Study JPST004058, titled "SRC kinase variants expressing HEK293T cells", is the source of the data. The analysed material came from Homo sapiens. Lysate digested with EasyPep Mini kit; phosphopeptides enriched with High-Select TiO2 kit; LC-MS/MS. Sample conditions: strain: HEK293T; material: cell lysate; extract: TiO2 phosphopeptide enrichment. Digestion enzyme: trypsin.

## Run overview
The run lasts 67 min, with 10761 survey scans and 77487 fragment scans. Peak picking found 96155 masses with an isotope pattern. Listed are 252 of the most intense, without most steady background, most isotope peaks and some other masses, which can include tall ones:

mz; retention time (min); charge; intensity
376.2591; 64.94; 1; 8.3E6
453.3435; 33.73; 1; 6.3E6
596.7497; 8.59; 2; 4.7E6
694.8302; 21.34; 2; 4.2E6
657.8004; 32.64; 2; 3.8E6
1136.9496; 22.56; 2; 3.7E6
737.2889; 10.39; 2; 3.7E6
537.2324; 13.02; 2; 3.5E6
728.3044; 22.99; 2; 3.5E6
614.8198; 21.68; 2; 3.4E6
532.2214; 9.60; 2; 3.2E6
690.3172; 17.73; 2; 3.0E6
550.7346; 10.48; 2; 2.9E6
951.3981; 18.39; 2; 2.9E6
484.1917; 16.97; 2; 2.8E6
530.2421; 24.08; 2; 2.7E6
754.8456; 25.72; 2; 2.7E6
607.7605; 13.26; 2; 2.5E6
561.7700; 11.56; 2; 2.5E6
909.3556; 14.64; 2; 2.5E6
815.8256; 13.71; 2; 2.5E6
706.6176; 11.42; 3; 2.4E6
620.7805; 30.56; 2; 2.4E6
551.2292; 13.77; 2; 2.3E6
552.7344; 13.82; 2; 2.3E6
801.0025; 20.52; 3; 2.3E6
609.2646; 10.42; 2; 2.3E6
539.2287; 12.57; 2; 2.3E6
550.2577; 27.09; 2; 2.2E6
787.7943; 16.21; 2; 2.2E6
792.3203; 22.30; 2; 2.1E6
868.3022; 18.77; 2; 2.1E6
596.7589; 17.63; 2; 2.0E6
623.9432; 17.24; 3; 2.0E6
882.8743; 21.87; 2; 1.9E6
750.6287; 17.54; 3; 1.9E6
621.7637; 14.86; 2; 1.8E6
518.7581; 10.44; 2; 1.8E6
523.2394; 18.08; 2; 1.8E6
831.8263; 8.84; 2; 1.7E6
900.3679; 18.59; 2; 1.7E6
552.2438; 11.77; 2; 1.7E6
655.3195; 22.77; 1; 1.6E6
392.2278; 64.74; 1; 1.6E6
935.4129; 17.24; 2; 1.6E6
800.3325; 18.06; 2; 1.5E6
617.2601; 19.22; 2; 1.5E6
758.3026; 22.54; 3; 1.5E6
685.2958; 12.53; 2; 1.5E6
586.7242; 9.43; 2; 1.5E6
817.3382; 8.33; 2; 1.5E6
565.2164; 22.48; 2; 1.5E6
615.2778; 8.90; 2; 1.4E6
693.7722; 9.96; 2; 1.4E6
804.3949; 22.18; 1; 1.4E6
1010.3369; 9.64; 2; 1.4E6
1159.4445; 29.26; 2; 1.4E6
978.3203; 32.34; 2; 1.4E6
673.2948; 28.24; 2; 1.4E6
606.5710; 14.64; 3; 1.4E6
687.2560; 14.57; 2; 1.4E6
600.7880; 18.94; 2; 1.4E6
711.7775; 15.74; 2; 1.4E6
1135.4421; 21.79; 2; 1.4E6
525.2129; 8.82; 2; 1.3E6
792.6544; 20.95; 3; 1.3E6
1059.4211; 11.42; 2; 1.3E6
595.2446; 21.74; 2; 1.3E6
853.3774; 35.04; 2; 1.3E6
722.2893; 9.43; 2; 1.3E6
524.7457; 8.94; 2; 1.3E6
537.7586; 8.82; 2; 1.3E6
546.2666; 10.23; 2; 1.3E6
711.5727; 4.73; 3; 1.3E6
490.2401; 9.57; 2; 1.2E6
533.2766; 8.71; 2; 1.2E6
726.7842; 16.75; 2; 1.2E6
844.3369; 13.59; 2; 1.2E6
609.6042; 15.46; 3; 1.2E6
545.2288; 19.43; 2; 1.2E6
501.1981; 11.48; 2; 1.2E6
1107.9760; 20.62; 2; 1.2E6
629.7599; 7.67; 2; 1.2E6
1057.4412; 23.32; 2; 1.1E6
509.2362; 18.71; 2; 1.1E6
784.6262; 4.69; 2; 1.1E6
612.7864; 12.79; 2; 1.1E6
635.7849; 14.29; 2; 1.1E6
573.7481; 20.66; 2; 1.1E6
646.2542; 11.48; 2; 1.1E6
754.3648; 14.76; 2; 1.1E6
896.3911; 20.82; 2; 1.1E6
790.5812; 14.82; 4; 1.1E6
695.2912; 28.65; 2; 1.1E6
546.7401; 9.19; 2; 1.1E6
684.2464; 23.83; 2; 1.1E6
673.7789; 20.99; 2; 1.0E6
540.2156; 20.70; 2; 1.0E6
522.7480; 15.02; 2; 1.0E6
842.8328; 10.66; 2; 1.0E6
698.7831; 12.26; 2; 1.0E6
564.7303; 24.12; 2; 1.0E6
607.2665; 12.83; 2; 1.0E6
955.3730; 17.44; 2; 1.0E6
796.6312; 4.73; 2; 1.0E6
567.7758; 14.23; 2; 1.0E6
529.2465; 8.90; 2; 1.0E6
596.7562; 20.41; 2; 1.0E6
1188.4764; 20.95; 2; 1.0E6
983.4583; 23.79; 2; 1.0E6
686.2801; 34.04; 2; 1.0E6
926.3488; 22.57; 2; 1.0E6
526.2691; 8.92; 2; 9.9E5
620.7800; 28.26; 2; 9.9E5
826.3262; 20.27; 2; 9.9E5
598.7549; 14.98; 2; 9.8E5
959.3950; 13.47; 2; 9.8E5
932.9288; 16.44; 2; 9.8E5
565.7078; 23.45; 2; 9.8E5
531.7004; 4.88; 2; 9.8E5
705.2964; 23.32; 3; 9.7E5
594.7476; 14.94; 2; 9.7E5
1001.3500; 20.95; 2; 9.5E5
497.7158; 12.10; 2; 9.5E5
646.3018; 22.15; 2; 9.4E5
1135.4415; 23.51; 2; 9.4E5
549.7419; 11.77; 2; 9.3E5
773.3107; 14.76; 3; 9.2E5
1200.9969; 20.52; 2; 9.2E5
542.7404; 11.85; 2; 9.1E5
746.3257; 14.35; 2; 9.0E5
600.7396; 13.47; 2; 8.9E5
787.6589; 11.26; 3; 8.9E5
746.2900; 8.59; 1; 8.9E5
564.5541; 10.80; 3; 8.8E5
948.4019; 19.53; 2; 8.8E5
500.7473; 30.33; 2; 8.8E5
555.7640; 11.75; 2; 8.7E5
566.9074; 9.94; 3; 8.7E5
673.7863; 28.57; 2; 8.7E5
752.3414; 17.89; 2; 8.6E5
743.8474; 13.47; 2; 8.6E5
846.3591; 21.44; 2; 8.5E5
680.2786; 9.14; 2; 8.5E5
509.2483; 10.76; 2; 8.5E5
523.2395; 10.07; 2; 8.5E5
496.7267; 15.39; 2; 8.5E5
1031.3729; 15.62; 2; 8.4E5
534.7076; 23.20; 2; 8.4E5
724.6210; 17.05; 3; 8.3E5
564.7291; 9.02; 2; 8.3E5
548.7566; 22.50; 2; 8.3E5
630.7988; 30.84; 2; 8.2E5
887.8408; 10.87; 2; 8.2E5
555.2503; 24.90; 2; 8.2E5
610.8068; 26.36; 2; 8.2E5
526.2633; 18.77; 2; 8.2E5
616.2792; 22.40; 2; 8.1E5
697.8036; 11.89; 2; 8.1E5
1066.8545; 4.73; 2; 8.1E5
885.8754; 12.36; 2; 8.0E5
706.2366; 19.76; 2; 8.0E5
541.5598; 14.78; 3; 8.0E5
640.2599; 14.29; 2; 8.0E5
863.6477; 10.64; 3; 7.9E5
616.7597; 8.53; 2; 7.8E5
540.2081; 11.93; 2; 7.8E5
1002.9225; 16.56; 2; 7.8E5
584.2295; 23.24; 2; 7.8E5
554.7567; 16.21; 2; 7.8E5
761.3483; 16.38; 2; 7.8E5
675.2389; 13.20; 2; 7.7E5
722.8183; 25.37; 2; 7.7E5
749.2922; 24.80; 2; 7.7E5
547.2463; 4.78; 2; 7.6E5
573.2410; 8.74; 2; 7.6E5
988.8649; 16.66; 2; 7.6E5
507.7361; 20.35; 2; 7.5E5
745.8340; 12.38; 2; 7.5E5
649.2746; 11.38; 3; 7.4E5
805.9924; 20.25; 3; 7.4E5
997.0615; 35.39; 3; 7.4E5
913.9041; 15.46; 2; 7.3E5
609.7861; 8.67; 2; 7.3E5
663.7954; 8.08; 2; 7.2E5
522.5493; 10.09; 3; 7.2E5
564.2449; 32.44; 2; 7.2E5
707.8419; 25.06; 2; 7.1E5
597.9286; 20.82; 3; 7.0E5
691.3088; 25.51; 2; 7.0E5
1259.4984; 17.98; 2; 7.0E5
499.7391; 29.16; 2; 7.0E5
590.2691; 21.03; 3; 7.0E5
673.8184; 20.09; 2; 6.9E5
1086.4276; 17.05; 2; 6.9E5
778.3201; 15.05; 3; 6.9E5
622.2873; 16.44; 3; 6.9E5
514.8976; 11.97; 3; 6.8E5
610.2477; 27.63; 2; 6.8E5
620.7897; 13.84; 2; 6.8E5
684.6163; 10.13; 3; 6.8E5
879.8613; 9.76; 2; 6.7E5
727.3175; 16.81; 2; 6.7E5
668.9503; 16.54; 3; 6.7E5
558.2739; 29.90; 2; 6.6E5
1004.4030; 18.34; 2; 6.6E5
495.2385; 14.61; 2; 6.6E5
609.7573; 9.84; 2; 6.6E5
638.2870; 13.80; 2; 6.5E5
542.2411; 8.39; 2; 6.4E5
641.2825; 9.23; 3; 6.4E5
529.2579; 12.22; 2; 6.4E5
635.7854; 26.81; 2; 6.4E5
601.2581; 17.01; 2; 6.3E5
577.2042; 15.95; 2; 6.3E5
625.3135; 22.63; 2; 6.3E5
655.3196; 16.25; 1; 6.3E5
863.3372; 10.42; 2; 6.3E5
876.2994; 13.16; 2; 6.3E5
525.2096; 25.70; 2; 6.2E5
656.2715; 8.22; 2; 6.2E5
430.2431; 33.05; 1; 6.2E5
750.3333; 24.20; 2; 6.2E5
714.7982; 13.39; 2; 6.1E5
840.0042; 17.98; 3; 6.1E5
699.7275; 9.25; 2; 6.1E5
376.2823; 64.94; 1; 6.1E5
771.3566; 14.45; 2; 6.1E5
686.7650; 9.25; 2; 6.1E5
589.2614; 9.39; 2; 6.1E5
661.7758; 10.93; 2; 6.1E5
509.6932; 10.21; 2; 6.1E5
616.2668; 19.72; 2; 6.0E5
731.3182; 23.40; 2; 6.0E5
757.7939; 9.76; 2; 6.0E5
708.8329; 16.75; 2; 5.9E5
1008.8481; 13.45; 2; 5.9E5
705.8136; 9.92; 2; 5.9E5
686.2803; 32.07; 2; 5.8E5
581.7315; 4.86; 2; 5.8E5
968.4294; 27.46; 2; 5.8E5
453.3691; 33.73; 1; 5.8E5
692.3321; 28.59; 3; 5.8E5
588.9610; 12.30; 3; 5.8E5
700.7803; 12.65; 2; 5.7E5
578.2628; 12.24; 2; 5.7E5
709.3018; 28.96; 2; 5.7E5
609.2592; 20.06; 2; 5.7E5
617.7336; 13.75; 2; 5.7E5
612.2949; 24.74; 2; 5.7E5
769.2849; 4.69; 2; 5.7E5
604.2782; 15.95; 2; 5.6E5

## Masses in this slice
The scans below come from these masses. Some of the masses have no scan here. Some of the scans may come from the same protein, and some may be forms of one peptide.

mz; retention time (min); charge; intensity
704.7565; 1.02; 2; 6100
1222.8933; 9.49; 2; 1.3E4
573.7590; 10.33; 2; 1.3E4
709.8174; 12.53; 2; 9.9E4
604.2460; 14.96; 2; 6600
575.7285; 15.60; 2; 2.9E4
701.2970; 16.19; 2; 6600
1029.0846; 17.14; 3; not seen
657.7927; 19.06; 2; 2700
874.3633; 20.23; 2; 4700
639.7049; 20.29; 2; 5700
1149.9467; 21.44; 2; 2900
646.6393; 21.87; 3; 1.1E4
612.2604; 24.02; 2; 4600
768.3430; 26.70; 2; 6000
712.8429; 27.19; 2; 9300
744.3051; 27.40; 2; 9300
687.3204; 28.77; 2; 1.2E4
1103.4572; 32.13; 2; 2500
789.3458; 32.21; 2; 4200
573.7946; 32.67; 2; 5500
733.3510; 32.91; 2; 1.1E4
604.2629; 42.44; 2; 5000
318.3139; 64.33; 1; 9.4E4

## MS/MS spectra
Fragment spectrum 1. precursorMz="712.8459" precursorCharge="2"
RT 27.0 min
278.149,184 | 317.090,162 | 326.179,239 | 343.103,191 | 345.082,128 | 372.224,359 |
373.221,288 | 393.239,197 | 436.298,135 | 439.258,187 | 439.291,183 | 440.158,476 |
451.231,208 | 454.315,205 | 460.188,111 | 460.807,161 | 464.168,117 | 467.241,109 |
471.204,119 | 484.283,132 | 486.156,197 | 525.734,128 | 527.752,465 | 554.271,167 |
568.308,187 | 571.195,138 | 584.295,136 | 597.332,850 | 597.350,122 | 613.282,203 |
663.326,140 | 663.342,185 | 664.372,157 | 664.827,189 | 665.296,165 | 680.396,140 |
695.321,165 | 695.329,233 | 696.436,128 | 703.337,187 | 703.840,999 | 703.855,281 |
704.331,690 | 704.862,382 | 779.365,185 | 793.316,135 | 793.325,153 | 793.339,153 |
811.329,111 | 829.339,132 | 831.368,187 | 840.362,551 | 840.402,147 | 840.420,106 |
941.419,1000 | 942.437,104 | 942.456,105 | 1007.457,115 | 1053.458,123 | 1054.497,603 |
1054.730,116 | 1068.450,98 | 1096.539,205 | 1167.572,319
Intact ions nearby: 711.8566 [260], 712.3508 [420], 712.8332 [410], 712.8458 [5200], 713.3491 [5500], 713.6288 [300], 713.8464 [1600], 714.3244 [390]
Proposed sequence: QELITY[Phospho]PQPQK
Confidence in the match: confident
Peak identities: 372.22 y3, 597.33 y5, 840.36 y6, 941.42 y7, 471.20 y7^2, 1054.50 y8, 527.75 y8^2, 1167.57 y9, 584.30 y9^2, 484.28 b4, 1053.46 b8, 568.31 b5-17, 811.33 b6-17, 703.84 p-18^2, 704.33 p-17^2, 317.09 int. TY[Phospho]-28, 345.08 int. TY[Phospho], 451.23 int. PQPQ

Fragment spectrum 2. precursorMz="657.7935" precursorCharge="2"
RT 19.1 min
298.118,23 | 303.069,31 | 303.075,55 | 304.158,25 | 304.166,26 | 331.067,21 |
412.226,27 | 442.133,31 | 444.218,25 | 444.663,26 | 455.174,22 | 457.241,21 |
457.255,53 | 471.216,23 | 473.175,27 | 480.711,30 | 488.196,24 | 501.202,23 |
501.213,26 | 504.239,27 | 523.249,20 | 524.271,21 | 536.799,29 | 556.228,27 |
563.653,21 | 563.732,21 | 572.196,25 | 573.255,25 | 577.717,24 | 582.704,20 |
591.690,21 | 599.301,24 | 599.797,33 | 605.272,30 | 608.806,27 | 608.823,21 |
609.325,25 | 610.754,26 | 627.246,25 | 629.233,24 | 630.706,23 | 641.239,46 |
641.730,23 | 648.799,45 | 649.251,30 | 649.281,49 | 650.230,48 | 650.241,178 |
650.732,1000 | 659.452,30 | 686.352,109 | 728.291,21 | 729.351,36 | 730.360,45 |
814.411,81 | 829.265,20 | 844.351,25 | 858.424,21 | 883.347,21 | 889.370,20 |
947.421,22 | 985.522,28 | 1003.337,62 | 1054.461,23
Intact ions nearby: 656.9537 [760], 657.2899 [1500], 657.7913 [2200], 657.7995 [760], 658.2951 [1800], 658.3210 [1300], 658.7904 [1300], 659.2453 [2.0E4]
Proposed sequence: SY[Phospho]GLQTQAGGPR
Confidence in the match: possible
Other possibilities: S[Phospho]YGLQTQAGGPR (unlikely)
Peak identities (best match): 686.35 y7, 814.41 y8, 331.07 b2, 629.23 b5, 605.27 y11-18^2, 303.08 a2, 608.81 p-98^2, 649.28 p-17^2

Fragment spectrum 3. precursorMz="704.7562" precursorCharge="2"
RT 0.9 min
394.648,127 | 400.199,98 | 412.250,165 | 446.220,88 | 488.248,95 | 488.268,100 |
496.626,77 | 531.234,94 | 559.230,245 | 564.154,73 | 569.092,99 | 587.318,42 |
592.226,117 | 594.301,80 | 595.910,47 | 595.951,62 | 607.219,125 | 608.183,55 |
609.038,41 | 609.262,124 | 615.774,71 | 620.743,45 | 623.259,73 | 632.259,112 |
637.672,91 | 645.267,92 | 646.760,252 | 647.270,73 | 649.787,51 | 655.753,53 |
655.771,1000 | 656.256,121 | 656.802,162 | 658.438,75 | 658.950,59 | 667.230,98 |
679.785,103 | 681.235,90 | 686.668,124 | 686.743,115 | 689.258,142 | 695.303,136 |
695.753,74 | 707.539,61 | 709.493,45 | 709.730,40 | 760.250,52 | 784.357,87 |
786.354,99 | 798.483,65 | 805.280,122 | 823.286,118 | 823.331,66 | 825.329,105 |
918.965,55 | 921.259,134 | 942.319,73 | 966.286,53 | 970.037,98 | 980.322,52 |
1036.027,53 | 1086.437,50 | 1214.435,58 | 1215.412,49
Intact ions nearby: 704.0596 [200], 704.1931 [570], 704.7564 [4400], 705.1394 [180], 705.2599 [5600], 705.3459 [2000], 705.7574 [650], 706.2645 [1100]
Proposed sequence: GHPHS[Phospho]ASS[Phospho]PSER
Confidence in the match: possible
Other possibilities: GHPHSAS[Phospho]S[Phospho]PSER (unlikely); GHPHS[Phospho]AS[Phospho]SPSER (unlikely)
Peak identities (best match): 488.25 y4, 980.32 y8, 1214.44 y10, 667.23 b6, 921.26 b8, 823.29 b8-98, 655.77 p-98^2, 695.75 p-18^2

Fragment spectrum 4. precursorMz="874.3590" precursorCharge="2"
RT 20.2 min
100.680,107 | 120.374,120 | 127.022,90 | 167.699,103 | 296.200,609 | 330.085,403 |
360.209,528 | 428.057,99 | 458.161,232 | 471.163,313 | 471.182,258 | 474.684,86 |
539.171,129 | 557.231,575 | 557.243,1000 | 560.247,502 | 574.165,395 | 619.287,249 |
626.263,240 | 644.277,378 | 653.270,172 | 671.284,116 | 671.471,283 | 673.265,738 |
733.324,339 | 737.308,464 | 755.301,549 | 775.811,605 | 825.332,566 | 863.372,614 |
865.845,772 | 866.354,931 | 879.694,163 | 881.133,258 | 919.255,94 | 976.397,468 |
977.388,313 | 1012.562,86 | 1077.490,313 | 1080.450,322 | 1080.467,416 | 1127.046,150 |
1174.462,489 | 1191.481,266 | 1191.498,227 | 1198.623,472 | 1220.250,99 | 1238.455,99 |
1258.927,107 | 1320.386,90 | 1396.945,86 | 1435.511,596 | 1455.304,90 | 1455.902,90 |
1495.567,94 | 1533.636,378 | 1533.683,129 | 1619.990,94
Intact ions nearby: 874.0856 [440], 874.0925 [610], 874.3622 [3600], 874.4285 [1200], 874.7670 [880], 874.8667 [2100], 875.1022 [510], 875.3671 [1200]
Proposed sequence: VTLY[Phospho]NTDQDGSDSPR
Confidence in the match: probable
Peak identities: 733.32 y7, 976.40 y9, 1191.48 y11, 557.24 b4, 671.28 b5, 1174.46 y11-17, 296.20 b3-18, 653.27 b5-18, 755.30 b6-17, 865.85 p-17^2, 471.16 int. LY[Phospho]N, 866.35 p-17^2+i

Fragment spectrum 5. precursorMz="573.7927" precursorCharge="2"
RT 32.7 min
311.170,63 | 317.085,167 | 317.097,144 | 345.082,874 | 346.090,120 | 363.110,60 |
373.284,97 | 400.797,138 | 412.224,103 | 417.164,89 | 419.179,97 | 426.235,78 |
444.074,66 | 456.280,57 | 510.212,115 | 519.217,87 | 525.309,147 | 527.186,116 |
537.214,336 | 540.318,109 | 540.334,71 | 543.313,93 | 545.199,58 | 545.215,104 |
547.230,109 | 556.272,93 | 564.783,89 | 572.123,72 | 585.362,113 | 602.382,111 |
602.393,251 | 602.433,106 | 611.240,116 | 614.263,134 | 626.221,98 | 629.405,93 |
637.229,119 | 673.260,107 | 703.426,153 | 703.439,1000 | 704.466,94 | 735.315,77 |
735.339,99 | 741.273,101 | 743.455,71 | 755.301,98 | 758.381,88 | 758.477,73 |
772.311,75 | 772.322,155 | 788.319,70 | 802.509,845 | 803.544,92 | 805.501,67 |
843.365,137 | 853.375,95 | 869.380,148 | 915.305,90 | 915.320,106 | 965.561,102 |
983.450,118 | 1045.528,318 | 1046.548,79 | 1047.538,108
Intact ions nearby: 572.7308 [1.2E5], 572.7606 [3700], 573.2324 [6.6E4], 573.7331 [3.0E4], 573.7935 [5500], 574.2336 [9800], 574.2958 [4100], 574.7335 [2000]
Proposed sequence: TY[Phospho]VTQTLLK
Confidence in the match: confident
Peak identities: 373.28 y3, 602.38 y5, 703.44 y6, 802.51 y7, 1045.53 y8, 345.08 b2, 545.20 b4, 673.26 b5, 585.36 y5-17, 527.19 b4-18, 869.38 b7-18, 983.45 b8-17, 317.09 a2, 564.78 p-18^2, 456.28 int. QTLL

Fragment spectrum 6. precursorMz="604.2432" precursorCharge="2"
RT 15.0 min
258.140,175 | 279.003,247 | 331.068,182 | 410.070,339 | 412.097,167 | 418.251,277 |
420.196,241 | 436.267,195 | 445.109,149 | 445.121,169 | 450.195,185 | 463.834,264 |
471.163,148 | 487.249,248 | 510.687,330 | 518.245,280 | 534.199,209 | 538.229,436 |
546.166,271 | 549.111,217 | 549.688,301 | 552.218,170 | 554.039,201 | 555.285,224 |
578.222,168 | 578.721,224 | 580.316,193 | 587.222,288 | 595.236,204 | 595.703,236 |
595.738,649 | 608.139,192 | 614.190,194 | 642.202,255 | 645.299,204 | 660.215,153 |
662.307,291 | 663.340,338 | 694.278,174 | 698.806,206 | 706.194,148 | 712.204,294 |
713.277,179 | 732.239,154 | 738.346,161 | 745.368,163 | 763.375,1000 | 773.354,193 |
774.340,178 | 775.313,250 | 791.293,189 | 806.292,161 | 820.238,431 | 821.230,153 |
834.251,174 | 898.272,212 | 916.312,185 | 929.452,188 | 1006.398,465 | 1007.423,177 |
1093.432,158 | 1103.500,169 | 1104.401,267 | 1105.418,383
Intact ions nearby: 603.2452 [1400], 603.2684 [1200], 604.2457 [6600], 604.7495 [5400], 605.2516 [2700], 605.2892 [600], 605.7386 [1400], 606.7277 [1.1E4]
Proposed sequence: NSY[Phospho]TNC[Carbamidomethyl]LQK
Confidence in the match: confident
Peak identities: 763.38 y6, 1006.40 y7, 1093.43 y8, 445.11 b3, 546.17 b4, 660.22 b5, 820.24 b6, 258.14 y2-17, 645.30 y5-17, 745.37 y6-18, 642.20 b5-18, 595.24 p-18^2, 595.74 p-17^2

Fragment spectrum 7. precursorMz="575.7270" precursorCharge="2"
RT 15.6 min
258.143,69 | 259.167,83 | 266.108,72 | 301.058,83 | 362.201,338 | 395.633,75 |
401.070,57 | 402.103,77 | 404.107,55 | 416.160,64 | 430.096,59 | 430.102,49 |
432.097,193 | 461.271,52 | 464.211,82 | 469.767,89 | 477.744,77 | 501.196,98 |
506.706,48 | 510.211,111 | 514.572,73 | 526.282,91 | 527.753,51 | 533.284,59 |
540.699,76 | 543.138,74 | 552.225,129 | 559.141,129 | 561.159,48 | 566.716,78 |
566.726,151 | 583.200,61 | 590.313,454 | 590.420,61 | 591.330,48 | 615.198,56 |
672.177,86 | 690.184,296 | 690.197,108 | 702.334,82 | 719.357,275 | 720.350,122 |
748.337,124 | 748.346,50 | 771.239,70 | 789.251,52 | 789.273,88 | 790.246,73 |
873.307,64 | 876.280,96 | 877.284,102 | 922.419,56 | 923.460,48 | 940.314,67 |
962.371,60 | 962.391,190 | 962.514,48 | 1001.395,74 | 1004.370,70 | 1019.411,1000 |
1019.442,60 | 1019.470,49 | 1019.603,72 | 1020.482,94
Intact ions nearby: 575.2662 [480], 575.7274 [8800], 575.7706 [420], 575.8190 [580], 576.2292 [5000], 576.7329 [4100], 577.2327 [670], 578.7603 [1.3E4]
Proposed sequence: MGY[Phospho]EEVSQK
Confidence in the match: confident
Peak identities: 362.20 y3, 461.27 y4, 590.31 y5, 719.36 y6, 962.39 y7, 1019.41 y8, 510.21 y8^2, 432.10 b3, 690.18 b5, 789.25 b6, 876.28 b7, 258.14 y2-17, 702.33 y6-17, 1001.40 y8-18, 501.20 y8-18^2, 543.14 b4-18, 672.18 b5-18, 771.24 b6-18, 404.11 a3, 566.73 p-18^2, 301.06 int. GY[Phospho], 430.10 int. GY[Phospho]E, 559.14 int. GY[Phospho]EE, 877.28 b7+i

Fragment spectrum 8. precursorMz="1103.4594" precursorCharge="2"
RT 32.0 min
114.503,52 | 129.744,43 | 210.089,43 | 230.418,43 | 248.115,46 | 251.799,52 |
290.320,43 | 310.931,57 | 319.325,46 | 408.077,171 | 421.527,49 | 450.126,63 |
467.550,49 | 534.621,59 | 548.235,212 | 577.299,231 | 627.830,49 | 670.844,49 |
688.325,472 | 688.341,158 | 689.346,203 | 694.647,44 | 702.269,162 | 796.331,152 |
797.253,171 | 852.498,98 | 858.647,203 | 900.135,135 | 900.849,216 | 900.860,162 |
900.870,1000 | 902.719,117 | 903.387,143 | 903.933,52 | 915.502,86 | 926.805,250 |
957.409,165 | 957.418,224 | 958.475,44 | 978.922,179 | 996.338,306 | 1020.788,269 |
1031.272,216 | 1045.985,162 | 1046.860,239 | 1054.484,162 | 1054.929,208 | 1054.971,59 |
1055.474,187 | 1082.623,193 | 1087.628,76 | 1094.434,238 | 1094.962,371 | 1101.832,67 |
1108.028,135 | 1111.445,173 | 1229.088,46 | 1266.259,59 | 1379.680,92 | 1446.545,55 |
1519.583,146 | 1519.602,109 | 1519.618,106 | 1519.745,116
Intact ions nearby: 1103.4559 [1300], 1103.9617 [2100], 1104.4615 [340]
Proposed sequence: no peptide assigned

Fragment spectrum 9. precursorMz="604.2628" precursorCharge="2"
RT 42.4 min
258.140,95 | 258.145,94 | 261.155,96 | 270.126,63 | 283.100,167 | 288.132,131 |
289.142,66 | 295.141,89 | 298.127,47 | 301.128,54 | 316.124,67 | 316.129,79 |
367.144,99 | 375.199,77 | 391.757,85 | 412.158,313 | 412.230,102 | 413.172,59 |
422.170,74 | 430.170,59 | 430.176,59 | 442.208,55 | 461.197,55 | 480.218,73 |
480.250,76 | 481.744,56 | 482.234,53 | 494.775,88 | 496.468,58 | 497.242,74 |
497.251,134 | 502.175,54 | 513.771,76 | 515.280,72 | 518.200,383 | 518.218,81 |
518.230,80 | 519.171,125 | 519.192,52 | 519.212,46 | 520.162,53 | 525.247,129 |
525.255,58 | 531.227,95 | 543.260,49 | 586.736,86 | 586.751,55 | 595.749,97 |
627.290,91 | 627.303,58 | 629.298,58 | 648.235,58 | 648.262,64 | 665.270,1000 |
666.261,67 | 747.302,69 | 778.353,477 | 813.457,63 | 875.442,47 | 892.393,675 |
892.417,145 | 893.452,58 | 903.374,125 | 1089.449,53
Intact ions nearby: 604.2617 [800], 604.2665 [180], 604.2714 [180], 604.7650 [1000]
Proposed sequence: EWNLFY[Phospho]QK
Confidence in the match: confident
Peak identities: 518.20 y3, 665.27 y4, 778.35 y5, 892.39 y6, 316.13 b2, 430.17 b3, 543.26 b4, 258.15 y2-17, 648.24 y4-17, 531.23 y7-17^2, 412.16 b3-18, 525.25 b4-18, 288.13 a2, 595.75 p-17^2, 301.13 int. WN, 375.20 int. NLF

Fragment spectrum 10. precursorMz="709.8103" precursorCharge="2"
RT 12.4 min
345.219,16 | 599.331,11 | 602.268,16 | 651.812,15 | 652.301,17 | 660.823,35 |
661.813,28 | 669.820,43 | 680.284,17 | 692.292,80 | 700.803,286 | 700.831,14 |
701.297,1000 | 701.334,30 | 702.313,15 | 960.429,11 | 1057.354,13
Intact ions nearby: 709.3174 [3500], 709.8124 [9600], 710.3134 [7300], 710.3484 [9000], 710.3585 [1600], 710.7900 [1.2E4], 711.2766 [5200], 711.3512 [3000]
Proposed sequence: QSNETY[Phospho]RDAVR
Confidence in the match: likely
Other possibilities: QSNET[Phospho]YRDAVR (unlikely)
Peak identities (best match): 345.22 y3, 960.43 y7, 602.27 y9^2, 599.33 y5-17, 1057.35 b8-17, 660.82 p-98^2, 700.80 p-18^2, 701.30 p-17^2

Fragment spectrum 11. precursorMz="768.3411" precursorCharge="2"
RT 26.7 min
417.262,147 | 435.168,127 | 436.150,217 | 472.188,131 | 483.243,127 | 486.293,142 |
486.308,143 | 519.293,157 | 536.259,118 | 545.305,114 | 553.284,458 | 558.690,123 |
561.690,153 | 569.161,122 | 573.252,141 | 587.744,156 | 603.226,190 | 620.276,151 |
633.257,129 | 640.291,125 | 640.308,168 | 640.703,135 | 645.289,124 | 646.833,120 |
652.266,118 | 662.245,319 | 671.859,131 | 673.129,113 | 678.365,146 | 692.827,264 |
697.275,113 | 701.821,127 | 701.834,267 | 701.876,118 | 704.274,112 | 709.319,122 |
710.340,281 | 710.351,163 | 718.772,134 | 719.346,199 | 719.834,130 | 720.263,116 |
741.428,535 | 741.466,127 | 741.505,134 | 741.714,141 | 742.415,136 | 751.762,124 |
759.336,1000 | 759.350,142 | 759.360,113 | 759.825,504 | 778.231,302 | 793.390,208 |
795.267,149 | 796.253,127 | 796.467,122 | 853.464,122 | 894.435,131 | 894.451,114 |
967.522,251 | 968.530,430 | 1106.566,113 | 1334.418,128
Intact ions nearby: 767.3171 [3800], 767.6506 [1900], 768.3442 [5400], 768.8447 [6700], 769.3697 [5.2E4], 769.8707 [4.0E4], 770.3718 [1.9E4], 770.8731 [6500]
Proposed sequence: QEGSS[Phospho]PEPVEGLAR
Confidence in the match: possible
Other possibilities: QEGS[Phospho]SPEPVEGLAR (unlikely)
Peak identities (best match): 545.31 y5, 741.43 y7, 967.52 y9, 569.16 b5, 697.28 b7-98, 778.23 b7-17, 719.35 p-98^2, 759.34 p-18^2, 759.83 p-17^2

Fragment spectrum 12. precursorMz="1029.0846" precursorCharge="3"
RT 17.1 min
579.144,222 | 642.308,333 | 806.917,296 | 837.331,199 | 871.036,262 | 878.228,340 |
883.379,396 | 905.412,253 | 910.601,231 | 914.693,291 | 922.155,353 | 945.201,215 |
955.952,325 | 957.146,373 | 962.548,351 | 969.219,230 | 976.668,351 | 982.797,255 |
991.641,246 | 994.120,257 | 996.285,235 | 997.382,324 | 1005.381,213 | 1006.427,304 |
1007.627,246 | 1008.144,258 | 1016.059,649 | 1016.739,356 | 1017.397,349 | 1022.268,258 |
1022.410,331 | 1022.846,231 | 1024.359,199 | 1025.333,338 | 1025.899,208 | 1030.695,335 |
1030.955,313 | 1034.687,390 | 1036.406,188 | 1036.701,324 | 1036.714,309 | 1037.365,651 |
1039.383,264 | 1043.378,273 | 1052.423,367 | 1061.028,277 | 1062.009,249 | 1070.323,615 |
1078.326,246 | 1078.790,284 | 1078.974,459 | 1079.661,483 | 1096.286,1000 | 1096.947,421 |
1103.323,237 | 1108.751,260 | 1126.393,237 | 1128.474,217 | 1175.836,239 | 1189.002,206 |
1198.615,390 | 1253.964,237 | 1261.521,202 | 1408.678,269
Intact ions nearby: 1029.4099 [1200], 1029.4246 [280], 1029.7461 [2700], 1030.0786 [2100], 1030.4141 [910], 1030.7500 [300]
Proposed sequence: no confident match

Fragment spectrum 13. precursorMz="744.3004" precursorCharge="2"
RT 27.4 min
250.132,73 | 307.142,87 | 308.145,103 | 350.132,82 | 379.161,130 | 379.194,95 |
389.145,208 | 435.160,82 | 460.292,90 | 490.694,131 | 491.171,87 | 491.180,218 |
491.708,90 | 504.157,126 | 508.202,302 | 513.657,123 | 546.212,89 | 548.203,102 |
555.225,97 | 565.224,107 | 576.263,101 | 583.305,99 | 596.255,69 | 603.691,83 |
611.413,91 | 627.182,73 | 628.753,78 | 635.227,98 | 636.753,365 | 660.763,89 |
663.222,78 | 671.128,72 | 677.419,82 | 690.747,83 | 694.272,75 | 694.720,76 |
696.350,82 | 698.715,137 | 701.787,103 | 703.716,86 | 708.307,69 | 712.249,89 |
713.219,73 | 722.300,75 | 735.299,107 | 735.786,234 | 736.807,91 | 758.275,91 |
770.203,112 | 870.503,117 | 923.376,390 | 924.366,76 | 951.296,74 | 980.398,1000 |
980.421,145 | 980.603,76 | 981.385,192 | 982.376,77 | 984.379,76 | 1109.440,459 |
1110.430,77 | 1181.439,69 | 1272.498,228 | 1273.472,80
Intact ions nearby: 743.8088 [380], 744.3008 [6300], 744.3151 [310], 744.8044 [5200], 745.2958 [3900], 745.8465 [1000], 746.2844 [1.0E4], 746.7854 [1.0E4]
Proposed sequence: TNYEGPY[Phospho]YIC[Carbamidomethyl]K
Confidence in the match: possible
Other possibilities: TNYEGPYY[Phospho]IC[Carbamidomethyl]K (unlikely)
Peak identities (best match): 307.14 y2, 923.38 y6, 980.40 y7, 490.69 y7^2, 1109.44 y8, 555.23 y8^2, 1272.50 y9, 636.75 y9^2, 379.16 b3, 508.20 b4, 565.22 b5, 1181.44 b9, 546.21 y8-18^2, 491.18 b4-17, 548.20 b5-17, 735.30 p-18^2, 735.79 p-17^2, 350.13 int. YEG

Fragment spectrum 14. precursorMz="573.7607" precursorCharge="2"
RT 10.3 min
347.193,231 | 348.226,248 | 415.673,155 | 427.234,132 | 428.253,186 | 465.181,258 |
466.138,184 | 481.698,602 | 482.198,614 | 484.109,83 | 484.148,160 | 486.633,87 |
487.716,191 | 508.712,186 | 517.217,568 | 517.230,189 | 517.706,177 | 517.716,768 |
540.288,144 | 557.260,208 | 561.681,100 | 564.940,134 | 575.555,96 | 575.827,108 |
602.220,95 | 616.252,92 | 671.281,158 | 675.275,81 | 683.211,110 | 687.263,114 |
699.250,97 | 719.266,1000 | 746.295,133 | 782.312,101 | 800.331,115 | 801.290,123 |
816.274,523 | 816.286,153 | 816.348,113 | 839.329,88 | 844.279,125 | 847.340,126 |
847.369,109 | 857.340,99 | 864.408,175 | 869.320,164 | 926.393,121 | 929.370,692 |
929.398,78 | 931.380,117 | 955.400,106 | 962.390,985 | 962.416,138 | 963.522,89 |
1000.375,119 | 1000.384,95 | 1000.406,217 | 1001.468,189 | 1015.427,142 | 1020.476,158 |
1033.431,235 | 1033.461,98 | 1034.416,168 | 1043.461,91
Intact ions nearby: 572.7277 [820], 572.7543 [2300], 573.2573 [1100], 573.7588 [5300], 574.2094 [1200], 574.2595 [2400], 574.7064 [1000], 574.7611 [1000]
Proposed sequence: LADKY[Phospho]EEAK
Confidence in the match: confident
Peak identities: 347.19 y3, 719.27 y5, 847.37 y6, 962.39 y7, 481.70 y7^2, 1033.43 y8, 517.22 y8^2, 428.25 b4, 671.28 b5, 800.33 b6, 929.37 b7, 465.18 b7^2, 1000.41 b8, 415.67 y6-17^2, 1015.43 y8-18, 508.71 y8-17^2, 782.31 b6-18, 482.20 y7^2+i

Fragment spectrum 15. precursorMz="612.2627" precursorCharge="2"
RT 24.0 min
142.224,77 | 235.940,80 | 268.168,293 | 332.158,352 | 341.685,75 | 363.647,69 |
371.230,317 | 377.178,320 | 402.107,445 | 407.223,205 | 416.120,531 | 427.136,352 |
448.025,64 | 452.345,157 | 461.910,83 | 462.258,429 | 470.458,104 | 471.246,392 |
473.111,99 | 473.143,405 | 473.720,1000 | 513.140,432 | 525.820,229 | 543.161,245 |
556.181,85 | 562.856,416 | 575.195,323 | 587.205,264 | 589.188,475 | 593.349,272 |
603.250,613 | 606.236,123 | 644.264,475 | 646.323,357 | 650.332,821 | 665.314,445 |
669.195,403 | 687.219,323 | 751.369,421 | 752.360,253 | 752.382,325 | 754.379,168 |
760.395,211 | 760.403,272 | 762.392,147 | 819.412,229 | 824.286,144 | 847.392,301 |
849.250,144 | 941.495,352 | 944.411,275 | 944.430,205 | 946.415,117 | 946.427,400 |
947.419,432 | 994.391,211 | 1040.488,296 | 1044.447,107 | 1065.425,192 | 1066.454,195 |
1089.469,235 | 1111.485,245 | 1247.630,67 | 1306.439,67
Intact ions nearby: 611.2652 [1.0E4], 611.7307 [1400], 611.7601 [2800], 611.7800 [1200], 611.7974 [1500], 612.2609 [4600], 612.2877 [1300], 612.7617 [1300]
Proposed sequence: ASAY[Phospho]TGMLSSR
Confidence in the match: confident
Peak identities: 462.26 y4, 650.33 y6, 751.37 y7, 994.39 y8, 1065.43 y9, 473.14 b4, 332.16 y3-17, 556.18 b5-18, 603.25 p-18^2

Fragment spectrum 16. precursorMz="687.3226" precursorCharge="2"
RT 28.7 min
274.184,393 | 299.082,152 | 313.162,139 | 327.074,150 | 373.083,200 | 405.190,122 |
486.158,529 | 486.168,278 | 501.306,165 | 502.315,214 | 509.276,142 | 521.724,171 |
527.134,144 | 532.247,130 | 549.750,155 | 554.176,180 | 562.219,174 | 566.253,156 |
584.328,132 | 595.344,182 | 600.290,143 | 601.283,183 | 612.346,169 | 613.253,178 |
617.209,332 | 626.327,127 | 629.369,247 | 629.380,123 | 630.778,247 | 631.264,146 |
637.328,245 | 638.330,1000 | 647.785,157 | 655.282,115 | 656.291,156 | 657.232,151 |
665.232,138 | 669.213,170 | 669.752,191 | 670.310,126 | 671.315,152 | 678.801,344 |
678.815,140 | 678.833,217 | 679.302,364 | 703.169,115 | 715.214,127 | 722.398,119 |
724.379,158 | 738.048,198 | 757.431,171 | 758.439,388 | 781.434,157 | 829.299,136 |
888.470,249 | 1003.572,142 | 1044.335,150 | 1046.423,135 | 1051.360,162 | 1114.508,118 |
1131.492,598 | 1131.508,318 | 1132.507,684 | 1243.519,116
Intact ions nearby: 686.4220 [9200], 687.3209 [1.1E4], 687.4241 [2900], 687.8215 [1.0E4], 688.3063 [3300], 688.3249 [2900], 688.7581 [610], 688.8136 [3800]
Proposed sequence: IEY[Phospho]MQQNLVR
Confidence in the match: confident
Peak identities: 274.18 y2, 501.31 y4, 629.37 y5, 757.43 y6, 888.47 y7, 1131.51 y8, 566.25 y8^2, 630.78 y9^2, 486.17 b3, 617.21 b4, 612.35 y5-17, 1243.52 y9-17, 638.33 p-98^2, 678.80 p-17^2, 679.30 p-17^2+i

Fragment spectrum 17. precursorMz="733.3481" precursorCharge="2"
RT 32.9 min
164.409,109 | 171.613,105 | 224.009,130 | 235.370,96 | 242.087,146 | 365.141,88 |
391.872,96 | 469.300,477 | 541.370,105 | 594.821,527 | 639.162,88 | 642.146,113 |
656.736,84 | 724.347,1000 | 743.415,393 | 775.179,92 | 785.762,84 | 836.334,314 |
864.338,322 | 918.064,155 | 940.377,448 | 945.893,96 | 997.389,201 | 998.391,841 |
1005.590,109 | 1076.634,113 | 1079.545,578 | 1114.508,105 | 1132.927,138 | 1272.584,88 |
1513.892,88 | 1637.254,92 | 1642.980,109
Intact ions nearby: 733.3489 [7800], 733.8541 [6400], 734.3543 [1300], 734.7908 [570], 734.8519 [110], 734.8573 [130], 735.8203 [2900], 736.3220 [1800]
Proposed sequence: ELILGSET[Phospho]PSSPR
Confidence in the match: unlikely
Other possibilities: ELILGSETPSS[Phospho]PR (unlikely); ELILGSETPS[Phospho]SPR (unlikely); ELILGS[Phospho]ETPSSPR (unlikely)
Peak identities (best match): 940.38 y8, 997.39 y9, 469.30 b4, 836.33 y7-17, 724.35 p-18^2

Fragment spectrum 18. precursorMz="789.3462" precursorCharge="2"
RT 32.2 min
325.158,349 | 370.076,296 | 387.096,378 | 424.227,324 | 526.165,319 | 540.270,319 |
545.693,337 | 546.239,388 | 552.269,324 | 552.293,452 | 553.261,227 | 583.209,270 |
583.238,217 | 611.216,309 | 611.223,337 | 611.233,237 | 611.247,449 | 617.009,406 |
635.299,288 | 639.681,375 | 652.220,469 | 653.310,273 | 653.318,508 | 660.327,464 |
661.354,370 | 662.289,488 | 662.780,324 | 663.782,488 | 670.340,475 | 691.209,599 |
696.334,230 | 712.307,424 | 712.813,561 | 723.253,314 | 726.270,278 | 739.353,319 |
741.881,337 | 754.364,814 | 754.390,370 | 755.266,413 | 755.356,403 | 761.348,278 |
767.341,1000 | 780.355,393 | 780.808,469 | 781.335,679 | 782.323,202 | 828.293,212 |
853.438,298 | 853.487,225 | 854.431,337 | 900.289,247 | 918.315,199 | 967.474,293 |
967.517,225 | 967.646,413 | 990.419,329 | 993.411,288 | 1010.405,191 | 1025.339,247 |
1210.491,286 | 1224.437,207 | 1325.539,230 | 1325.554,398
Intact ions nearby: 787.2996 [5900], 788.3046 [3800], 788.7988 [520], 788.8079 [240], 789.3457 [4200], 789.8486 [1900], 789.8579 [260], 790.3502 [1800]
Proposed sequence: GPVNY[Phospho]NVTTEFEK
Confidence in the match: confident
Peak identities: 552.27 y4, 653.32 y5, 754.36 y6, 853.44 y7, 967.47 y8, 1210.49 y9, 662.78 y10^2, 712.31 y11^2, 611.22 b5, 635.30 y5-18, 780.36 p-18^2, 712.81 y11^2+i

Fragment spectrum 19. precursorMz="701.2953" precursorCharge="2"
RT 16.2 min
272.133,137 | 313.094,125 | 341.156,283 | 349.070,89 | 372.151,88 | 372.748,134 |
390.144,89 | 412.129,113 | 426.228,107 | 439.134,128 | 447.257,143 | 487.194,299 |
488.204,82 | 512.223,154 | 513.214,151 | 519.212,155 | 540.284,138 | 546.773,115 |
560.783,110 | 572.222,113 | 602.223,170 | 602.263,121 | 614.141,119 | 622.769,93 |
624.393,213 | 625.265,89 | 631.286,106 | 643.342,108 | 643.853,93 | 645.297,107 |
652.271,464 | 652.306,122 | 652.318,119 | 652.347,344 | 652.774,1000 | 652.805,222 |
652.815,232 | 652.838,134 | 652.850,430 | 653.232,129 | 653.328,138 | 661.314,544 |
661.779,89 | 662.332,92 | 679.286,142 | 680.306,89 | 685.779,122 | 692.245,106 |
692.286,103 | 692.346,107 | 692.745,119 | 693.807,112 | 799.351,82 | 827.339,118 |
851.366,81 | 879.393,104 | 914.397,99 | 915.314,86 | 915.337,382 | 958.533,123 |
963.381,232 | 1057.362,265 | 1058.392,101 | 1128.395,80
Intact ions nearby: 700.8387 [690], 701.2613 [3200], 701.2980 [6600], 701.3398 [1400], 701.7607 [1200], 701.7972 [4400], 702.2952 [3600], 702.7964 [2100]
Proposed sequence: [Gln->pyro-Glu]-QSNETY[Phospho]RDAVR
Confidence in the match: probable
Peak identities: 602.26 y9^2, 1057.36 b8, 1128.40 b9, 652.31 p-98^2, 692.29 p-18^2

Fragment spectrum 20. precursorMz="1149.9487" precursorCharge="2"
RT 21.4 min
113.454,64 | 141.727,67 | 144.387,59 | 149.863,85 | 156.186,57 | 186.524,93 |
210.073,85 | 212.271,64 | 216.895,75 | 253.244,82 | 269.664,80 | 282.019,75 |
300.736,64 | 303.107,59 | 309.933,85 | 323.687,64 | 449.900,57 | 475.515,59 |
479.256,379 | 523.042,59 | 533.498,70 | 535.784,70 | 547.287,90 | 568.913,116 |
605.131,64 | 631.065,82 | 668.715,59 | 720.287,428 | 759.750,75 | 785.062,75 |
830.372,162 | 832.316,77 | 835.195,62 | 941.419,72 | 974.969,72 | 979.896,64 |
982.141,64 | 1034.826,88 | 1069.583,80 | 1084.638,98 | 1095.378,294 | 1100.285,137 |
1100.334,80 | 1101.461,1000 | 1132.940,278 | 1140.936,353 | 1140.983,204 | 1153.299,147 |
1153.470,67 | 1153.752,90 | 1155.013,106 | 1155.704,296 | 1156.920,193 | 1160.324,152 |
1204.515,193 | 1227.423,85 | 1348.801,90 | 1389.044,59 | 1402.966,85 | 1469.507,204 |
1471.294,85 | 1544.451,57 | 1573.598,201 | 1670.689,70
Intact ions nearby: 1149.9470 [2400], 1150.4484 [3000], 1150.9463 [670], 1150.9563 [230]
Proposed sequence: VSTHS[Phospho]QEMDSGTEYGMGSSTK
Confidence in the match: unlikely
Other possibilities: VS[Phospho]THSQEMDSGTEYGMGSSTK (unlikely); VST[Phospho]HSQEMDSGTEYGMGSSTK (unlikely)
Peak identities (best match): 830.37 y8, 1204.52 y12, 1095.38 b9, 1469.51 b13, 941.42 y9-18, 1140.94 p-18^2

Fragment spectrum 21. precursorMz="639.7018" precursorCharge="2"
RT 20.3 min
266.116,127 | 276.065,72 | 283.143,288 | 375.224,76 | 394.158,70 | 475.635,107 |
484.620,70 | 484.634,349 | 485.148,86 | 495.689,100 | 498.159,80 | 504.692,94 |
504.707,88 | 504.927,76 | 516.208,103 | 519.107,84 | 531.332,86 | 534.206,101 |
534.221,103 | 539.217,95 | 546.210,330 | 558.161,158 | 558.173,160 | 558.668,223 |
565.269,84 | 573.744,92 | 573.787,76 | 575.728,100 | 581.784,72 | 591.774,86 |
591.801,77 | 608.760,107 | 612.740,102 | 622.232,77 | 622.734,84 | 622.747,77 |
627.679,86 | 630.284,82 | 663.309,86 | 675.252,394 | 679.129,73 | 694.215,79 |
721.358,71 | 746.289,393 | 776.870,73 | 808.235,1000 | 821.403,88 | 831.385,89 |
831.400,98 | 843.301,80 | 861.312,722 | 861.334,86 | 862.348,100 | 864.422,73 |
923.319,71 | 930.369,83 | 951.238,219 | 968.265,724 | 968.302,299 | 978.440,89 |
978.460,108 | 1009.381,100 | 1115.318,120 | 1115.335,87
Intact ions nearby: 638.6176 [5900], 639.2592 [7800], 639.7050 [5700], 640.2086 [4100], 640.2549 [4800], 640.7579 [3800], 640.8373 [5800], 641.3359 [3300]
Proposed sequence: YFC[Carbamidomethyl]DY[Phospho]C[Carbamidomethyl]DR
Confidence in the match: probable
Peak identities: 808.24 y5, 968.27 y6, 484.63 y6^2, 1115.34 y7, 558.17 y7^2, 951.24 y6-17, 475.64 y6-18^2, 283.14 a2, 679.13 int. C[Carbamidomethyl]DY[Phospho]C[Carbamidomethyl]

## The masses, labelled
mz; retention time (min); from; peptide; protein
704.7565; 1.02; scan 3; GHPHS[Phospho]ASS[Phospho]PSER (site uncertain); NCAPH
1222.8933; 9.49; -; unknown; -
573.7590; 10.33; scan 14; LADKY[Phospho]EEAK; NUP88
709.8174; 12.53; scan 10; QSNETY[Phospho]RDAVR (site uncertain); RBM6
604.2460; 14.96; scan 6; NSY[Phospho]TNC[Carbamidomethyl]LQK; RREB1
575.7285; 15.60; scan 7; MGY[Phospho]EEVSQK; OTULIN
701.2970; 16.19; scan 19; [Gln->pyro-Glu]-QSNETY[Phospho]RDAVR; RBM6
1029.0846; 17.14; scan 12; unknown; -
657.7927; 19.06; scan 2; SY[Phospho]GLQTQAGGPR (only a guess); SRA1, if the peptide is right
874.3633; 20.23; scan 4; VTLY[Phospho]NTDQDGSDSPR; FOXJ3
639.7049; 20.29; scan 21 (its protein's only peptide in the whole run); YFC[Carbamidomethyl]DY[Phospho]C[Carbamidomethyl]DR; ZMAT5 (rests on one peptide)
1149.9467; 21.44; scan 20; VSTHS[Phospho]QEMDSGTEYGMGSSTK (only a guess); TNIK, if the peptide is right
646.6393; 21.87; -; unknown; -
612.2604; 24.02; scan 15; ASAY[Phospho]TGMLSSR; PATJ
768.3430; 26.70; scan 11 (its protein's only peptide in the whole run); QEGSS[Phospho]PEPVEGLAR (only a guess); BBC3, if the peptide is right (rests on one peptide)
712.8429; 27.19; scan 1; QELITY[Phospho]PQPQK; RBM6
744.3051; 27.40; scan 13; TNYEGPY[Phospho]YIC[Carbamidomethyl]K (site uncertain); ZC3H7A
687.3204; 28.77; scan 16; IEY[Phospho]MQQNLVR; ZNHIT6
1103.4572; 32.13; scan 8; unknown; -
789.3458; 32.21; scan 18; GPVNY[Phospho]NVTTEFEK; GPALPP1
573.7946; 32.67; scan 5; TY[Phospho]VTQTLLK; ORC5
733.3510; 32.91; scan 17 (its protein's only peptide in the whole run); ELILGSET[Phospho]PSSPR (only a guess); ACD, if the peptide is right (rests on one peptide)
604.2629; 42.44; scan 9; EWNLFY[Phospho]QK; RECQL5
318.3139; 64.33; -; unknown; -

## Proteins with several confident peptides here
- Scans 1, 10 and 19: 2 peptides of RNA-binding protein 6 (RBM6, P78332). These scans cover residues 570-580 and 1102-1112 of its 1123 residues.